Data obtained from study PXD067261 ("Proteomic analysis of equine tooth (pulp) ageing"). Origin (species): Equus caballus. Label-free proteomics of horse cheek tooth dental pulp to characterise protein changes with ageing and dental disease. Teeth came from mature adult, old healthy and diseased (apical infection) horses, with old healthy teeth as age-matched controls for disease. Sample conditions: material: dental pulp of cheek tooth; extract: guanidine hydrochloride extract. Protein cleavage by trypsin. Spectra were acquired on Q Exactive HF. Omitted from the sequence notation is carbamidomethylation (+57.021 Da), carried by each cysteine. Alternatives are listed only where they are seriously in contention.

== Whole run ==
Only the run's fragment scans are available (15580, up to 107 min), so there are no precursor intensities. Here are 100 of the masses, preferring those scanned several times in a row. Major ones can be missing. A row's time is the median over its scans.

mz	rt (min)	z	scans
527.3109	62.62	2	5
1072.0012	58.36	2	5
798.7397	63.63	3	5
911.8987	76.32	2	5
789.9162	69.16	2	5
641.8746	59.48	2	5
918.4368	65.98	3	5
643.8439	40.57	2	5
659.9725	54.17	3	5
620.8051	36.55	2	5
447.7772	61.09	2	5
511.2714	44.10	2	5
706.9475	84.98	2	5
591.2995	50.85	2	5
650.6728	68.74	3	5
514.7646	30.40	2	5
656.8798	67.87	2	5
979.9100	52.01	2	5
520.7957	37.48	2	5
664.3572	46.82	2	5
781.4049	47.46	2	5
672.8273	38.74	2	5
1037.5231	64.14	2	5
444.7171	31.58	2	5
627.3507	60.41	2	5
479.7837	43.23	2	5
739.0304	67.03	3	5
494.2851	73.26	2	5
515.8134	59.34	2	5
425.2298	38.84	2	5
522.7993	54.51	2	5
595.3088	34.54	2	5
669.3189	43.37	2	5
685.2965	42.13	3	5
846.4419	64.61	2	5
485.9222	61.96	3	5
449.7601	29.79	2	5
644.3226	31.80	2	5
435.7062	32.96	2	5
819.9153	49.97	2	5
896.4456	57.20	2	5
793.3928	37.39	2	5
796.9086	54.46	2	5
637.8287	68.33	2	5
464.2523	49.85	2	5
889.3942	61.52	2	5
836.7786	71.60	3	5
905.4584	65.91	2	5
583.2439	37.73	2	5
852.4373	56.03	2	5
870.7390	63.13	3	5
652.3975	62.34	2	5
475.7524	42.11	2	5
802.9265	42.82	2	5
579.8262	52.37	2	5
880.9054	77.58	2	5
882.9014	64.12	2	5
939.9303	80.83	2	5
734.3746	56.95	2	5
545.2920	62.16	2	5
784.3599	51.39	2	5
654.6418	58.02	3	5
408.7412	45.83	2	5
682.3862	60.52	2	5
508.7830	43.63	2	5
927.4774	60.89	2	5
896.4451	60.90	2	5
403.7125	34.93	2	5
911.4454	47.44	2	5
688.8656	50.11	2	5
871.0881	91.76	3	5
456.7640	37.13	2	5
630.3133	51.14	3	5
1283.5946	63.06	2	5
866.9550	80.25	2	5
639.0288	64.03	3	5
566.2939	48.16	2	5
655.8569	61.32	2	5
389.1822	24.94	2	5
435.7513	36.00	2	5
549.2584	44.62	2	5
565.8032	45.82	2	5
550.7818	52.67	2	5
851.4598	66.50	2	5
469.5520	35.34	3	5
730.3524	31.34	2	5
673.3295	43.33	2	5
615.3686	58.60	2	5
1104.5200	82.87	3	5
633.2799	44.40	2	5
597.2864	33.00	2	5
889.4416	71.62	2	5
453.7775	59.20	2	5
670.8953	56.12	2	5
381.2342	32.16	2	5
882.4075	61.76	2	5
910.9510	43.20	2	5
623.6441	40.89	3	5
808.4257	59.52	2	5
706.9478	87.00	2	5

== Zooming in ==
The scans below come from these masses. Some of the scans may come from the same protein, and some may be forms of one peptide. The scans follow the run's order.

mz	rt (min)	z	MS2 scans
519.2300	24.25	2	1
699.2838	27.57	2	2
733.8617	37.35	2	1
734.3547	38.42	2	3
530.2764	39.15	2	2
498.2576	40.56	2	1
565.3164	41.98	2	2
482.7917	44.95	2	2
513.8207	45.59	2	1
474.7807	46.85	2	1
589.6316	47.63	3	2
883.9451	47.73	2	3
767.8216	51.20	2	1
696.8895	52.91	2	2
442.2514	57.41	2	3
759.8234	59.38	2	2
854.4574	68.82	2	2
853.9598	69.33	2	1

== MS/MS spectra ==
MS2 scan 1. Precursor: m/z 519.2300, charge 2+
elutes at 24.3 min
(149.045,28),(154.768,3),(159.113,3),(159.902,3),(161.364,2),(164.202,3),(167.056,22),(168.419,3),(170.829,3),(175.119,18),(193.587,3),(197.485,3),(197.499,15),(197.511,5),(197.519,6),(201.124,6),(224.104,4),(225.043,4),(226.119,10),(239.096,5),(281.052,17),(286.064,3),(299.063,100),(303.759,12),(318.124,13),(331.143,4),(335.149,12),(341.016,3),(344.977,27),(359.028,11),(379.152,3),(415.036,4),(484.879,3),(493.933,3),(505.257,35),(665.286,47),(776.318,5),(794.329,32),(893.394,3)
Rank 1: GSVECGICR
Posterior probability: 0.99
Protein: a variant or close relative of Integrin beta (ITGB2, A0A5F5PN54)
Explained peaks: 175.119 -> y(1); 335.149 -> y(2); 505.257 -> y(4); 665.286 -> y(5); 794.329 -> y(6); 893.394 -> y(7); 318.124 -> y(2)-NH3; 776.318 -> y(6)-H2O; 226.119 -> b(3)-H2O; 331.143 -> int. CGI

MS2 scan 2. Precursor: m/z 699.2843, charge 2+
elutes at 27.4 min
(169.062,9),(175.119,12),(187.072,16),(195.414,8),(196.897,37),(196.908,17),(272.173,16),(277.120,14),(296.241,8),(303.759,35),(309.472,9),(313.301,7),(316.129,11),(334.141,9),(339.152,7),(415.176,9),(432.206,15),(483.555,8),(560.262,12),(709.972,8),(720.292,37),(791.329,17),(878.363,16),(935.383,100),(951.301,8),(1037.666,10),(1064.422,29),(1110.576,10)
Rank 1: EGFEGSACQCPR
Posterior probability: 0.99
Protein: Integrin beta (ITGB2, A0A5F5PN54)
Explained peaks: 175.119 -> y(1); 272.173 -> y(2); 432.206 -> y(3); 560.262 -> y(4); 720.292 -> y(5); 791.329 -> y(6); 878.363 -> y(7); 935.383 -> y(8); 1064.422 -> y(9); 187.072 -> b(2); 334.141 -> b(3); 415.176 -> y(3)-NH3; 169.062 -> b(2)-H2O; 316.129 -> b(3)-H2O; 277.120 -> int. FE

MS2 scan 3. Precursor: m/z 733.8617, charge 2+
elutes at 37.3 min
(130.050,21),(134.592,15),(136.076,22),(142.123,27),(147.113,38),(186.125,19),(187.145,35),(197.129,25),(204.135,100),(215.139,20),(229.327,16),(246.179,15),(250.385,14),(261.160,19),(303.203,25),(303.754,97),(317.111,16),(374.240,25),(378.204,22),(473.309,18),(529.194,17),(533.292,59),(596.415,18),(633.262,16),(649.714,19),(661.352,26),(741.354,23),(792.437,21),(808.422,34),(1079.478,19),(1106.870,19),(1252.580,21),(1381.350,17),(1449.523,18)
Rank 1: LTDSNQFQTEVGK
Posterior probability: 0.99
Protein: Integrin beta (ITGB2, A0A5F5PN54)
Explained peaks: 147.113 -> y(1); 204.135 -> y(2); 303.203 -> y(3); 533.292 -> y(5); 661.352 -> y(6); 808.422 -> y(7); 1252.580 -> y(11); 215.139 -> b(2); 186.125 -> y(2)-H2O; 197.129 -> b(2)-H2O; 187.145 -> a(2); 317.111 -> int. DSN

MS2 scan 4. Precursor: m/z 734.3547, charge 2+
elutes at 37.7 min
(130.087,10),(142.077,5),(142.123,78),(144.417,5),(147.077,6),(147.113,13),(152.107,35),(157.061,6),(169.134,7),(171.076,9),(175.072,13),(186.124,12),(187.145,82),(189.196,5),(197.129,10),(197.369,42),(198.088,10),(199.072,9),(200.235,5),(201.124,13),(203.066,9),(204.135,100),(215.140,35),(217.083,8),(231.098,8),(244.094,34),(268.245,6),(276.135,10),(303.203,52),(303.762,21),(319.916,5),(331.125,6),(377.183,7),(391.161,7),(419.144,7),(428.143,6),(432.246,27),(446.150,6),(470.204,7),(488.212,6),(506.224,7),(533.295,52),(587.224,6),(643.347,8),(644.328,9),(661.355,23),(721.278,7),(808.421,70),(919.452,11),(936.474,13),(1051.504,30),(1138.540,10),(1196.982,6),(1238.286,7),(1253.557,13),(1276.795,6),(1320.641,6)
Compared with scan 3, this peptide measures about 0.99 Da heavier. Recurring here: that scan's b(2), y(1), y(2), y(3), y(5), y(6) and y(7). Shifted by that mass: scan 3's y(11) to 1253.557.
Rank 1: LTDSN[+0.9840]QFQTEVGK
Posterior probability: 0.98
Protein: Integrin beta (ITGB2, A0A5F5PN54)
Explained peaks: 147.113 -> y(1); 204.135 -> y(2); 303.203 -> y(3); 432.246 -> y(4); 533.295 -> y(5); 661.355 -> y(6); 808.421 -> y(7); 936.474 -> y(8); 1051.504 -> y(9); 1138.540 -> y(10); 1253.557 -> y(11); 215.140 -> b(2); 130.087 -> y(1)-NH3; 186.124 -> y(2)-H2O; 643.347 -> y(6)-H2O; 644.328 -> y(6)-NH3; 919.452 -> y(8)-NH3; 197.129 -> b(2)-H2O; 187.145 -> a(2); 175.072 -> int. DS-CO; 199.072 -> int. TD-H2O; 203.066 -> int. DS; 217.083 -> int. TD; 231.098 -> int. TE; 244.094 -> int. N[+0.9840]Q; 276.135 -> int. QF; 331.125 -> int. SN[+0.9840]Q; 377.183 -> int. FQT; 391.161 -> int. N[+0.9840]QF; 419.144 -> int. TDSN[+0.9840]; 446.150 -> int. DSN[+0.9840]Q; 506.224 -> int. FQTE

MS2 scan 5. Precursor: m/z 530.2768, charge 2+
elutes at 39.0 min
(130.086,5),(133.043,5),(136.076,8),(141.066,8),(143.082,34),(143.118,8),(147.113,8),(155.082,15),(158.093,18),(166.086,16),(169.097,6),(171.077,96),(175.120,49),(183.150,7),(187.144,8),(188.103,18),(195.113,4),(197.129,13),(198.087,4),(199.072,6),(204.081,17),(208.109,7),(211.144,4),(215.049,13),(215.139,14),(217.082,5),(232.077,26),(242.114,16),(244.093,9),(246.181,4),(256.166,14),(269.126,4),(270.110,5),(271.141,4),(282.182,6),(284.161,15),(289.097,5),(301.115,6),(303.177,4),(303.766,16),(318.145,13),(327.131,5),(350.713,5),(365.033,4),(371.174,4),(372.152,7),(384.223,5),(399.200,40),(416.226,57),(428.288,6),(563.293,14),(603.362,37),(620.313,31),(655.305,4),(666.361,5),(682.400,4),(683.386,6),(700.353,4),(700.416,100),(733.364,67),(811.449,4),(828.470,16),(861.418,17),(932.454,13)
Rank 1: ACQPPLAFR
Posterior probability: 0.98
Protein: Integrin beta (ITGB2, A0A5F5PN54)
Explained peaks: 175.120 -> y(1); 603.362 -> y(5); 700.416 -> y(6); 350.713 -> y(6)^2; 828.470 -> y(7); 232.077 -> b(2); 158.093 -> y(1)-NH3; 683.386 -> y(6)-NH3; 811.449 -> y(7)-NH3; 204.081 -> a(2); 282.182 -> int. PLA; 133.043 -> Imm-C(cam)

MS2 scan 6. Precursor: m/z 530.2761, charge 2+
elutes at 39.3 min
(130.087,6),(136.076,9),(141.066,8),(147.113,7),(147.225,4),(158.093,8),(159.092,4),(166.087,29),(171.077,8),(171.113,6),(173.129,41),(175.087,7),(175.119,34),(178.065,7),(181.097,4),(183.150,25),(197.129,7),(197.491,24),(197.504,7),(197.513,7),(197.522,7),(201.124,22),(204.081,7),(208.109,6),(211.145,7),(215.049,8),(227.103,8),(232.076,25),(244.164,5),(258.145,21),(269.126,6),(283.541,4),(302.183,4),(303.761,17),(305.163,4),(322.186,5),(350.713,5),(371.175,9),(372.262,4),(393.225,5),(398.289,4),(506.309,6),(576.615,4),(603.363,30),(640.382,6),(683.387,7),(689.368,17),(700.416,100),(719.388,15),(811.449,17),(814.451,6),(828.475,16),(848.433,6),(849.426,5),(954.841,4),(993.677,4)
Same precursor as scan 5 and at about the same time. The peaks in common include that scan's b(2), y(1), y(5), y(6), y(6)^2 and y(7).
Rank 1: ACQPPLAFR
Posterior probability: 0.99
Protein: Integrin beta (ITGB2, A0A5F5PN54)
Explained peaks: 175.119 -> y(1); 322.186 -> y(2); 393.225 -> y(3); 506.309 -> y(4); 603.363 -> y(5); 302.183 -> y(5)^2; 700.416 -> y(6); 350.713 -> y(6)^2; 828.475 -> y(7); 232.076 -> b(2); 158.093 -> y(1)-NH3; 305.163 -> y(2)-NH3; 683.387 -> y(6)-NH3; 811.449 -> y(7)-NH3; 204.081 -> a(2); 183.150 -> int. PL-CO; 211.145 -> int. PL

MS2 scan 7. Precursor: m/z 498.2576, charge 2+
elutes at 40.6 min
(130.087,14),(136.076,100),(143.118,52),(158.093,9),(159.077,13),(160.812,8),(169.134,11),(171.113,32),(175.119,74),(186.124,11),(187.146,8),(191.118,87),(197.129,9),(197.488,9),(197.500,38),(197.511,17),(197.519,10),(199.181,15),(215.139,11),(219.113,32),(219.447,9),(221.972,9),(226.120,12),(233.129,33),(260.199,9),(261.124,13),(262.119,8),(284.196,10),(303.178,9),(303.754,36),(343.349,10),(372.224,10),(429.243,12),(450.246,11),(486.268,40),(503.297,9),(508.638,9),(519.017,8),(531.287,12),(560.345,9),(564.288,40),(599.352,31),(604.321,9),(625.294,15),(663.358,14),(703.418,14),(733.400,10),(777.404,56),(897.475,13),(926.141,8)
Rank 1: AFNVNFQR
Posterior probability: 0.99
Protein: Integrin beta (ITGB2, A0A5F5PN54)
Explained peaks: 175.119 -> y(1); 303.178 -> y(2); 450.246 -> y(3); 564.288 -> y(4); 663.358 -> y(5); 777.404 -> y(6); 219.113 -> b(2); 158.093 -> y(1)-NH3; 191.118 -> a(2)

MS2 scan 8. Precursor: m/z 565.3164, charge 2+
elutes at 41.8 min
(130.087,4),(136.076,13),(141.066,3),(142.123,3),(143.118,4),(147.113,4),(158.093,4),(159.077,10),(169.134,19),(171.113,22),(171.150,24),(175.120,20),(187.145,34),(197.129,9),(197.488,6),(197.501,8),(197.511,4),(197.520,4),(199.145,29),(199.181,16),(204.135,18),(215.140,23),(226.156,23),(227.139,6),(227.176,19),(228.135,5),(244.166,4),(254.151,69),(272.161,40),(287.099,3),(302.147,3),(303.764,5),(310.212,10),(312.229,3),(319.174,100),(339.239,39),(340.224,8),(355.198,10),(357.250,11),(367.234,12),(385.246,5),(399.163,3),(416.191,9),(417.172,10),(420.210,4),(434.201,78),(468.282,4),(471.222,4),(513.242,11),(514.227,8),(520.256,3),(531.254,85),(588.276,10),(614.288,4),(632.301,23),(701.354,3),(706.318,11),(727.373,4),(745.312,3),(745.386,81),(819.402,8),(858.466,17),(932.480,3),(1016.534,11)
Rank 1: LGTILTPN[+0.9840]GSR
Posterior probability: 0.99
Protein: Integrin beta (ITGB2, A0A5F5PN54)
Explained peaks: 175.120 -> y(1); 319.174 -> y(3); 434.201 -> y(4); 531.254 -> y(5); 632.301 -> y(6); 745.386 -> y(7); 858.466 -> y(8); 1016.534 -> y(10); 171.113 -> b(2); 272.161 -> b(3); 385.246 -> b(4); 158.093 -> y(1)-NH3; 302.147 -> y(3)-NH3; 416.191 -> y(4)-H2O; 417.172 -> y(4)-NH3; 513.242 -> y(5)-H2O; 514.227 -> y(5)-NH3; 614.288 -> y(6)-H2O; 727.373 -> y(7)-H2O; 254.151 -> b(3)-H2O; 367.234 -> b(4)-H2O; 143.118 -> a(2); 244.166 -> a(3); 357.250 -> a(4); 141.066 -> int. GT-H2O; 159.077 -> int. GT; 187.145 -> int. TI-CO; 197.129 -> int. TI-H2O; 199.181 -> int. IL-CO; 215.140 -> int. TI; 227.176 -> int. IL

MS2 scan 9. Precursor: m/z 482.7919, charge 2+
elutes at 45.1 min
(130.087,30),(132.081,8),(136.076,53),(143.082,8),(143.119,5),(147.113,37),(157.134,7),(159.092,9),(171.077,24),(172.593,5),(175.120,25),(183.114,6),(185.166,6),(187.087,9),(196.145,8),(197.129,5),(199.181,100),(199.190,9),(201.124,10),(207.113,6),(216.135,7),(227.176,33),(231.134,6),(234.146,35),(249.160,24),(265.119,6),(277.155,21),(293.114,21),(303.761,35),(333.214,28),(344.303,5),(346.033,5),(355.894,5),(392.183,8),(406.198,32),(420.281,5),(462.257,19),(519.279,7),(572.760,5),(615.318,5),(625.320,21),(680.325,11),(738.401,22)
Rank 1: LLIYEVSK
Posterior probability: 0.99
Protein: Ig-like domain-containing protein (A0A3Q2GTT0)
Explained peaks: 147.113 -> y(1); 234.146 -> y(2); 333.214 -> y(3); 462.257 -> y(4); 625.320 -> y(5); 738.401 -> y(6); 227.176 -> b(2); 130.087 -> y(1)-NH3; 216.135 -> y(2)-H2O; 199.181 -> a(2); 249.160 -> int. IY-CO; 265.119 -> int. YE-CO; 277.155 -> int. IY; 293.114 -> int. YE; 392.183 -> int. YEV; 406.198 -> int. IYE; 519.279 -> int. LIYE; 136.076 -> Imm-Y

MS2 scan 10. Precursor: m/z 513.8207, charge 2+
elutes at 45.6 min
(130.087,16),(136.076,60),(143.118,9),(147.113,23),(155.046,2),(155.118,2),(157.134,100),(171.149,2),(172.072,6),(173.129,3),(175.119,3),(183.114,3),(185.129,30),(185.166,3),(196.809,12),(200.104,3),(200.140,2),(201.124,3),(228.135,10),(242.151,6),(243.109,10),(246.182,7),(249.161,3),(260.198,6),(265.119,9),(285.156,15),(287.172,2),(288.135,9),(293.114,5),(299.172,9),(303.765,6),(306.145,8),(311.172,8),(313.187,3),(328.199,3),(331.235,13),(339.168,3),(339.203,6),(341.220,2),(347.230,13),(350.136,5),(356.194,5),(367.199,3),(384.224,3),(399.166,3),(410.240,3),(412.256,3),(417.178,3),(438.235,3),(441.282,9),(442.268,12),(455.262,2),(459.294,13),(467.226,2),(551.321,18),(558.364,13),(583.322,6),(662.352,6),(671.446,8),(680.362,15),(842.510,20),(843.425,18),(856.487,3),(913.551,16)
Rank 1: LAGNLVQALK
Posterior probability: 0.99
Protein: Integrin beta (ITGB2, A0A5F5PN54)
Explained peaks: 147.113 -> y(1); 260.198 -> y(2); 331.235 -> y(3); 459.294 -> y(4); 558.364 -> y(5); 671.446 -> y(6); 842.510 -> y(8); 913.551 -> y(9); 185.129 -> b(2); 242.151 -> b(3); 356.194 -> b(4); 130.087 -> y(1)-NH3; 441.282 -> y(4)-H2O; 442.268 -> y(4)-NH3; 339.168 -> b(4)-NH3; 551.321 -> b(6)-NH3; 157.134 -> a(2); 328.199 -> a(4); 172.072 -> int. GN; 200.104 -> int. QA; 200.140 -> int. NL-CO; 228.135 -> int. NL; 243.109 -> int. AGN; 285.156 -> int. GNL; 299.172 -> int. VQA; 313.187 -> int. QAL; 341.220 -> int. LVQ; 384.224 -> int. GNLV; 412.256 -> int. LVQA; 455.262 -> int. NLVQ

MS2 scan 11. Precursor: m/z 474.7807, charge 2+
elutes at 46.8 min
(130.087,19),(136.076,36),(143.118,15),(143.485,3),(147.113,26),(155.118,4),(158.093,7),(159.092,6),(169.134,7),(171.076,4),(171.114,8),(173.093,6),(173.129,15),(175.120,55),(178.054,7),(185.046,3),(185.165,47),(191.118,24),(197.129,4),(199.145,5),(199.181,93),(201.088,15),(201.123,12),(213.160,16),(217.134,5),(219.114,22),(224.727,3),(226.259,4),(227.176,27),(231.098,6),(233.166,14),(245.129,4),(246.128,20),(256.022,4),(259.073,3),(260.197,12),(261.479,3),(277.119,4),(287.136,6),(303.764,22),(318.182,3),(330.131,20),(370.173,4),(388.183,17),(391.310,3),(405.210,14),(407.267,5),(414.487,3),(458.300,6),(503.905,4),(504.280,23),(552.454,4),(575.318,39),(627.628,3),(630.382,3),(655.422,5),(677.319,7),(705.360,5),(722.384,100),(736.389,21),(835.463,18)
Rank 1: LIFAVTER
Posterior probability: 0.99
Protein: Integrin beta (ITGB2, A0A5F5PN54)
Explained peaks: 175.120 -> y(1); 405.210 -> y(3); 504.280 -> y(4); 575.318 -> y(5); 722.384 -> y(6); 835.463 -> y(7); 227.176 -> b(2); 158.093 -> y(1)-NH3; 287.136 -> y(2)-NH3; 388.183 -> y(3)-NH3; 705.360 -> y(6)-NH3; 199.181 -> a(2); 143.118 -> int. AV-CO; 171.114 -> int. AV; 173.129 -> int. VT-CO; 191.118 -> int. FA-CO; 201.123 -> int. VT; 219.114 -> int. FA; 231.098 -> int. TE; 318.182 -> int. FAV

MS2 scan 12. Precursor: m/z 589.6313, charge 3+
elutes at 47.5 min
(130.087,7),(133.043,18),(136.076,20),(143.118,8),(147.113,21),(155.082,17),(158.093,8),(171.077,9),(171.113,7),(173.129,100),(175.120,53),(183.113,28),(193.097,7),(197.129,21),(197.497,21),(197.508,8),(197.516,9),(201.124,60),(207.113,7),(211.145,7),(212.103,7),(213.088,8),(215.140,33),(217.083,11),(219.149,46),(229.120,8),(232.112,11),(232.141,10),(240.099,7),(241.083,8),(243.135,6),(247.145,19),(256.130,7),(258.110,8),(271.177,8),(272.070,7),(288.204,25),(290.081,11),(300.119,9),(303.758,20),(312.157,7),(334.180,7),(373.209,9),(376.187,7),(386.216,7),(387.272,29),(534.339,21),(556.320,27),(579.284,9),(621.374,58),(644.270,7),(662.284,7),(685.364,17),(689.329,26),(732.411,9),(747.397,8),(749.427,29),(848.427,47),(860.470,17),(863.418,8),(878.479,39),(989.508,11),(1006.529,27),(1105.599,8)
Rank 1: VTATECVQEQSFVIR
Posterior probability: 0.99
Protein: Integrin beta (ITGB2, A0A5F5PN54)
Explained peaks: 175.120 -> y(1); 288.204 -> y(2); 387.272 -> y(3); 534.339 -> y(4); 621.374 -> y(5); 749.427 -> y(6); 878.479 -> y(7); 1006.529 -> y(8); 1105.599 -> y(9); 201.124 -> b(2); 373.209 -> b(4); 662.284 -> b(6); 158.093 -> y(1)-NH3; 271.177 -> y(2)-NH3; 732.411 -> y(6)-NH3; 860.470 -> y(7)-H2O; 989.508 -> y(8)-NH3; 689.329 -> y(11)-NH3^2; 183.113 -> b(2)-H2O; 644.270 -> b(6)-H2O; 173.129 -> a(2); 219.149 -> int. FV-CO; 240.099 -> int. QE-H2O; 247.145 -> int. FV; 258.110 -> int. QE; 272.070 -> int. EC-H2O; 290.081 -> int. EC; 334.180 -> int. SFV; 133.043 -> Imm-C(cam)

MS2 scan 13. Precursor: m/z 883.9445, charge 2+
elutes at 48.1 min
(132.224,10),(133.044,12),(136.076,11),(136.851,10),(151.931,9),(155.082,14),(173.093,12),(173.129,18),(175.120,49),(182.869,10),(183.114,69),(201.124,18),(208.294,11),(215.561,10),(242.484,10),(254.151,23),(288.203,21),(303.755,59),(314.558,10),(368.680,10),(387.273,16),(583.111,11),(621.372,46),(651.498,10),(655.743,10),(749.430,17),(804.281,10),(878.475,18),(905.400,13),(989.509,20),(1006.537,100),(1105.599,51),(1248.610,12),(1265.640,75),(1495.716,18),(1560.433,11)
The same neutral mass as scan 12, in a different charge state. The peaks in common include scan 12's y(1), y(2), y(3), y(5), y(6), y(7), y(8) and y(9).
Rank 1: VTATECVQEQSFVIR
Posterior probability: 0.99
Protein: Integrin beta (ITGB2, A0A5F5PN54)
Explained peaks: 175.120 -> y(1); 288.203 -> y(2); 387.273 -> y(3); 621.372 -> y(5); 749.430 -> y(6); 878.475 -> y(7); 1006.537 -> y(8); 1105.599 -> y(9); 1265.640 -> y(10); 1495.716 -> y(12); 201.124 -> b(2); 989.509 -> y(8)-NH3; 1248.610 -> y(10)-NH3; 183.114 -> b(2)-H2O; 254.151 -> b(3)-H2O; 173.129 -> a(2); 155.082 -> int. TA-H2O; 173.093 -> int. TA; 133.044 -> Imm-C(cam)

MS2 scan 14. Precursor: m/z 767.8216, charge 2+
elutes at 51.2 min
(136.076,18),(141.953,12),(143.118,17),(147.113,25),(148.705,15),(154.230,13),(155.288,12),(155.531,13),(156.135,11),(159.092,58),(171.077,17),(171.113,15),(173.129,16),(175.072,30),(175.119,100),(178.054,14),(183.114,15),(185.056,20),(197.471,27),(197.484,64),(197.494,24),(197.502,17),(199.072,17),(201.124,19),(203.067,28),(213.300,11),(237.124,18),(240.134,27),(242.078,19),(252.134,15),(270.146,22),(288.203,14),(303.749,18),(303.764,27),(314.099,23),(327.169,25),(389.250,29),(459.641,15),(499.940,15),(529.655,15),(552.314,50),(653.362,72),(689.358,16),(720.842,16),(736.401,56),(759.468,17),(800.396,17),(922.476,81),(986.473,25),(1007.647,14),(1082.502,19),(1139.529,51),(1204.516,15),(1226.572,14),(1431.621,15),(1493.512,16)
Rank 1: DSEGCWM[+15.9949]TYTLR
Posterior probability: 0.99
Protein: Integrin beta (ITGB2, A0A5F5PN54)
Explained peaks: 175.119 -> y(1); 288.203 -> y(2); 389.250 -> y(3); 552.314 -> y(4); 653.362 -> y(5); 800.396 -> y(6); 986.473 -> y(7); 203.067 -> b(2); 736.401 -> y(6)-CH4SO; 922.476 -> y(7)-CH4SO; 1082.502 -> y(8)-CH4SO; 1139.529 -> y(9)-CH4SO; 185.056 -> b(2)-H2O; 314.099 -> b(3)-H2O; 175.072 -> a(2); 136.076 -> Imm-Y; 159.092 -> Imm-W

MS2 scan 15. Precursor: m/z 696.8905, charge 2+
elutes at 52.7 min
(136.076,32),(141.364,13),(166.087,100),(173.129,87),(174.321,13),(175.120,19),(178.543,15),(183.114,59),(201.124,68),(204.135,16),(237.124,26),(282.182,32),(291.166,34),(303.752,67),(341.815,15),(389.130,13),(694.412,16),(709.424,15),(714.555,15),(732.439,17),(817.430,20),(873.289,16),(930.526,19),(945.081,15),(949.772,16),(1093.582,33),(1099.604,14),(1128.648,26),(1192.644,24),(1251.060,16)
Rank 1: VTVYLRPGQAAAF
Posterior probability: 0.99
Protein: Integrin beta (ITGB2, A0A5F5PN54)
Explained peaks: 166.087 -> y(1); 237.124 -> y(2); 817.430 -> y(8); 930.526 -> y(9); 1093.582 -> y(10); 1192.644 -> y(11); 201.124 -> b(2); 732.439 -> b(6); 183.114 -> b(2)-H2O; 282.182 -> b(3)-H2O; 173.129 -> a(2); 136.076 -> Imm-Y

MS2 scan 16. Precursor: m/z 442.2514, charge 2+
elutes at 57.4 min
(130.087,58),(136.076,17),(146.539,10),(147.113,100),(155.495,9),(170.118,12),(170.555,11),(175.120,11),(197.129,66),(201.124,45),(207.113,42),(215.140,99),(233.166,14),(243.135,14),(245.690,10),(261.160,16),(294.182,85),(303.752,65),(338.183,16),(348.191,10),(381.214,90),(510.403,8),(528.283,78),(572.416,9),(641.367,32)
Rank 1: ELIFSFK
Posterior probability: 0.99
Protein: Signal regulatory protein alpha (SIRPA, A0A3Q2KN11)
Explained peaks: 147.113 -> y(1); 294.182 -> y(2); 381.214 -> y(3); 528.283 -> y(4); 641.367 -> y(5); 243.135 -> b(2); 130.087 -> y(1)-NH3; 215.140 -> a(2); 233.166 -> int. IF-CO; 261.160 -> int. IF; 348.191 -> int. IFS

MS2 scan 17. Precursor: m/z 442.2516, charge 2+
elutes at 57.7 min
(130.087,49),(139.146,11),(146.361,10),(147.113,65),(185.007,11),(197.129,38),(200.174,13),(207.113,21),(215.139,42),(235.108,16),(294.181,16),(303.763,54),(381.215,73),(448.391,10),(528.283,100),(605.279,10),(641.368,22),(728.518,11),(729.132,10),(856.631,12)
Same precursor as scan 16 and at about the same time. Shared peaks include scan 16's y(1), y(2), y(3), y(4) and y(5).
Rank 1: ELIFSFK
Posterior probability: 0.99
Protein: Signal regulatory protein alpha (SIRPA, A0A3Q2KN11)
Explained peaks: 147.113 -> y(1); 294.181 -> y(2); 381.215 -> y(3); 528.283 -> y(4); 641.368 -> y(5); 130.087 -> y(1)-NH3; 215.139 -> a(2); 207.113 -> int. FS-CO; 235.108 -> int. FS

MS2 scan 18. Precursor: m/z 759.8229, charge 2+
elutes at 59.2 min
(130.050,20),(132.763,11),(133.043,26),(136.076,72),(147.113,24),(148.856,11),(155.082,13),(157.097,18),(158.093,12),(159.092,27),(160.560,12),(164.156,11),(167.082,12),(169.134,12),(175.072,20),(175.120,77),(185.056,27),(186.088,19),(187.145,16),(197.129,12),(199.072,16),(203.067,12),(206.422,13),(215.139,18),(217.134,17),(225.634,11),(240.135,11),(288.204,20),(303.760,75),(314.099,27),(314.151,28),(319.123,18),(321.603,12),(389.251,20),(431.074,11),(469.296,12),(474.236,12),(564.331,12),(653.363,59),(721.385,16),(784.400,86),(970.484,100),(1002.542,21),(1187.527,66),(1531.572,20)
Compared with scan 14, the neutral mass is about 16.00 Da lighter. Recurring here: that scan's b(2), y(1), y(2), y(3) and y(5). Moved by the same mass: scan 14's y(6) to 784.400, y(7) to 970.484.
Rank 1: DSEGCWMTYTLR
Posterior probability: 0.99
Protein: Integrin beta (ITGB2, A0A5F5PN54)
Explained peaks: 175.120 -> y(1); 288.204 -> y(2); 389.251 -> y(3); 653.363 -> y(5); 784.400 -> y(6); 970.484 -> y(7); 1187.527 -> y(9); 203.067 -> b(2); 158.093 -> y(1)-NH3; 185.056 -> b(2)-H2O; 314.099 -> b(3)-H2O; 175.072 -> a(2); 187.145 -> int. TL-CO; 197.129 -> int. TL-H2O; 215.139 -> int. TL; 133.043 -> Imm-C(cam); 136.076 -> Imm-Y; 159.092 -> Imm-W

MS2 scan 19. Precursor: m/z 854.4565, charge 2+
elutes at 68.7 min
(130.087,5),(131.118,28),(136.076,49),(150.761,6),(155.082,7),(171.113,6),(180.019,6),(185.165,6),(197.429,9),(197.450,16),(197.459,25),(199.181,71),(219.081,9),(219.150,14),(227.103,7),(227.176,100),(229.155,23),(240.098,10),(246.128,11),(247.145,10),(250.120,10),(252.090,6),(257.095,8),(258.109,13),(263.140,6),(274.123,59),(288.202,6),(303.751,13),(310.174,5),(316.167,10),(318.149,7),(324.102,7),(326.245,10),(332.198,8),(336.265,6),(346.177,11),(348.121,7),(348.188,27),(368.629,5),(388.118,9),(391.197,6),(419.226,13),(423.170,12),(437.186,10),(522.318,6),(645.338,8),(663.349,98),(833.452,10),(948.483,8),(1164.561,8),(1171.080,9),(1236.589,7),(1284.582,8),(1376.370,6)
Rank 1: LLVFATDN[+0.9840]GLPFAGSGK
Posterior probability: 0.80
Protein: Integrin beta (ITGB2, A0A5F5PN54), if the peptide is right
Explained peaks: 348.188 -> y(4); 419.226 -> y(5); 663.349 -> y(7); 833.452 -> y(9); 948.483 -> y(10); 1164.561 -> y(12); 227.176 -> b(2); 326.245 -> b(3); 130.087 -> y(1)-NH3; 645.338 -> y(7)-H2O; 199.181 -> a(2); 171.113 -> int. GL; 219.150 -> int. VF-CO; 247.145 -> int. VF; 316.167 -> int. PFA

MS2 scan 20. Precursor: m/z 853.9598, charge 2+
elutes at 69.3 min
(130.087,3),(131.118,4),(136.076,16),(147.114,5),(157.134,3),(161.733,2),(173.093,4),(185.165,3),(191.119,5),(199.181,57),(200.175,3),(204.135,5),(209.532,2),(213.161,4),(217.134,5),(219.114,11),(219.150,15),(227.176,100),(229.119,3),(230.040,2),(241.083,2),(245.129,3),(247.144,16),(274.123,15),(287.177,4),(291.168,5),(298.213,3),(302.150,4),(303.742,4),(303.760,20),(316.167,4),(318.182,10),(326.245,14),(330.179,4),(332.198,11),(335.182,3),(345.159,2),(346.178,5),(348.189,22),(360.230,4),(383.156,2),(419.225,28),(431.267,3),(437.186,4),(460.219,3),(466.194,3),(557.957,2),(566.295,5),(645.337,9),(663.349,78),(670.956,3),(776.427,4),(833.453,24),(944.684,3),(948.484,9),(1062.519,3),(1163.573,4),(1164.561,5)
Rank 1: LLVFATDNGLPFAGSGK
Posterior probability: 0.98
Protein: Integrin beta (ITGB2, A0A5F5PN54)
Explained peaks: 147.114 -> y(1); 204.135 -> y(2); 291.168 -> y(3); 348.189 -> y(4); 419.225 -> y(5); 566.295 -> y(6); 663.349 -> y(7); 776.427 -> y(8); 833.453 -> y(9); 1062.519 -> y(11); 1163.573 -> y(12); 227.176 -> b(2); 326.245 -> b(3); 130.087 -> y(1)-NH3; 330.179 -> y(4)-H2O; 645.337 -> y(7)-H2O; 199.181 -> a(2); 173.093 -> int. AT; 185.165 -> int. LV-CO; 191.119 -> int. FA-CO; 213.161 -> int. LV; 217.134 -> int. PF-CO; 219.114 -> int. FA; 219.150 -> int. VF-CO; 245.129 -> int. PF; 247.144 -> int. VF; 316.167 -> int. PFA; 318.182 -> int. VFA; 360.230 -> int. LVF; 431.267 -> int. LVFA; 460.219 -> int. PFAGS

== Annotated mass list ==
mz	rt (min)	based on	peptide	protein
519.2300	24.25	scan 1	GSVECGICR	a variant or close relative of ITGB2
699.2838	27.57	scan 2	EGFEGSACQCPR	ITGB2
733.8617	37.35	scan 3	LTDSNQFQTEVGK	ITGB2
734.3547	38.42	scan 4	LTDSN[+0.9840]QFQTEVGK	ITGB2
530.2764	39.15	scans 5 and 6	ACQPPLAFR	ITGB2
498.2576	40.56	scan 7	AFNVNFQR	ITGB2
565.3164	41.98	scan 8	LGTILTPN[+0.9840]GSR	ITGB2
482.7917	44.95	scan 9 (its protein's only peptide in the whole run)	LLIYEVSK	Ig-like domain-containing protein (A0A3Q2GTT0) (rests on one peptide)
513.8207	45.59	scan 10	LAGNLVQALK	ITGB2
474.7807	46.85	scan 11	LIFAVTER	ITGB2
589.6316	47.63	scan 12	VTATECVQEQSFVIR	ITGB2
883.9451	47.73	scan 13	VTATECVQEQSFVIR	ITGB2
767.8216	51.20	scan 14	DSEGCWM[+15.9949]TYTLR	ITGB2
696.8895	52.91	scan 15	VTVYLRPGQAAAF	ITGB2
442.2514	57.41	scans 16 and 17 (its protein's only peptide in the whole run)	ELIFSFK	SIRPA (rests on one peptide)
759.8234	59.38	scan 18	DSEGCWMTYTLR	ITGB2
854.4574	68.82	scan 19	LLVFATDN[+0.9840]GLPFAGSGK (uncertain)	ITGB2, if the peptide is right
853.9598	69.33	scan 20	LLVFATDNGLPFAGSGK	ITGB2

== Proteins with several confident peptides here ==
- Scans 1, 2, 3, 4, 5, 6, 7, 8, 10, 11, 12, 13, 14, 15, 18 and 20: 12 peptides of Integrin beta (ITGB2, A0A5F5PN54) or of its close relatives. Scan 19 may belong here too.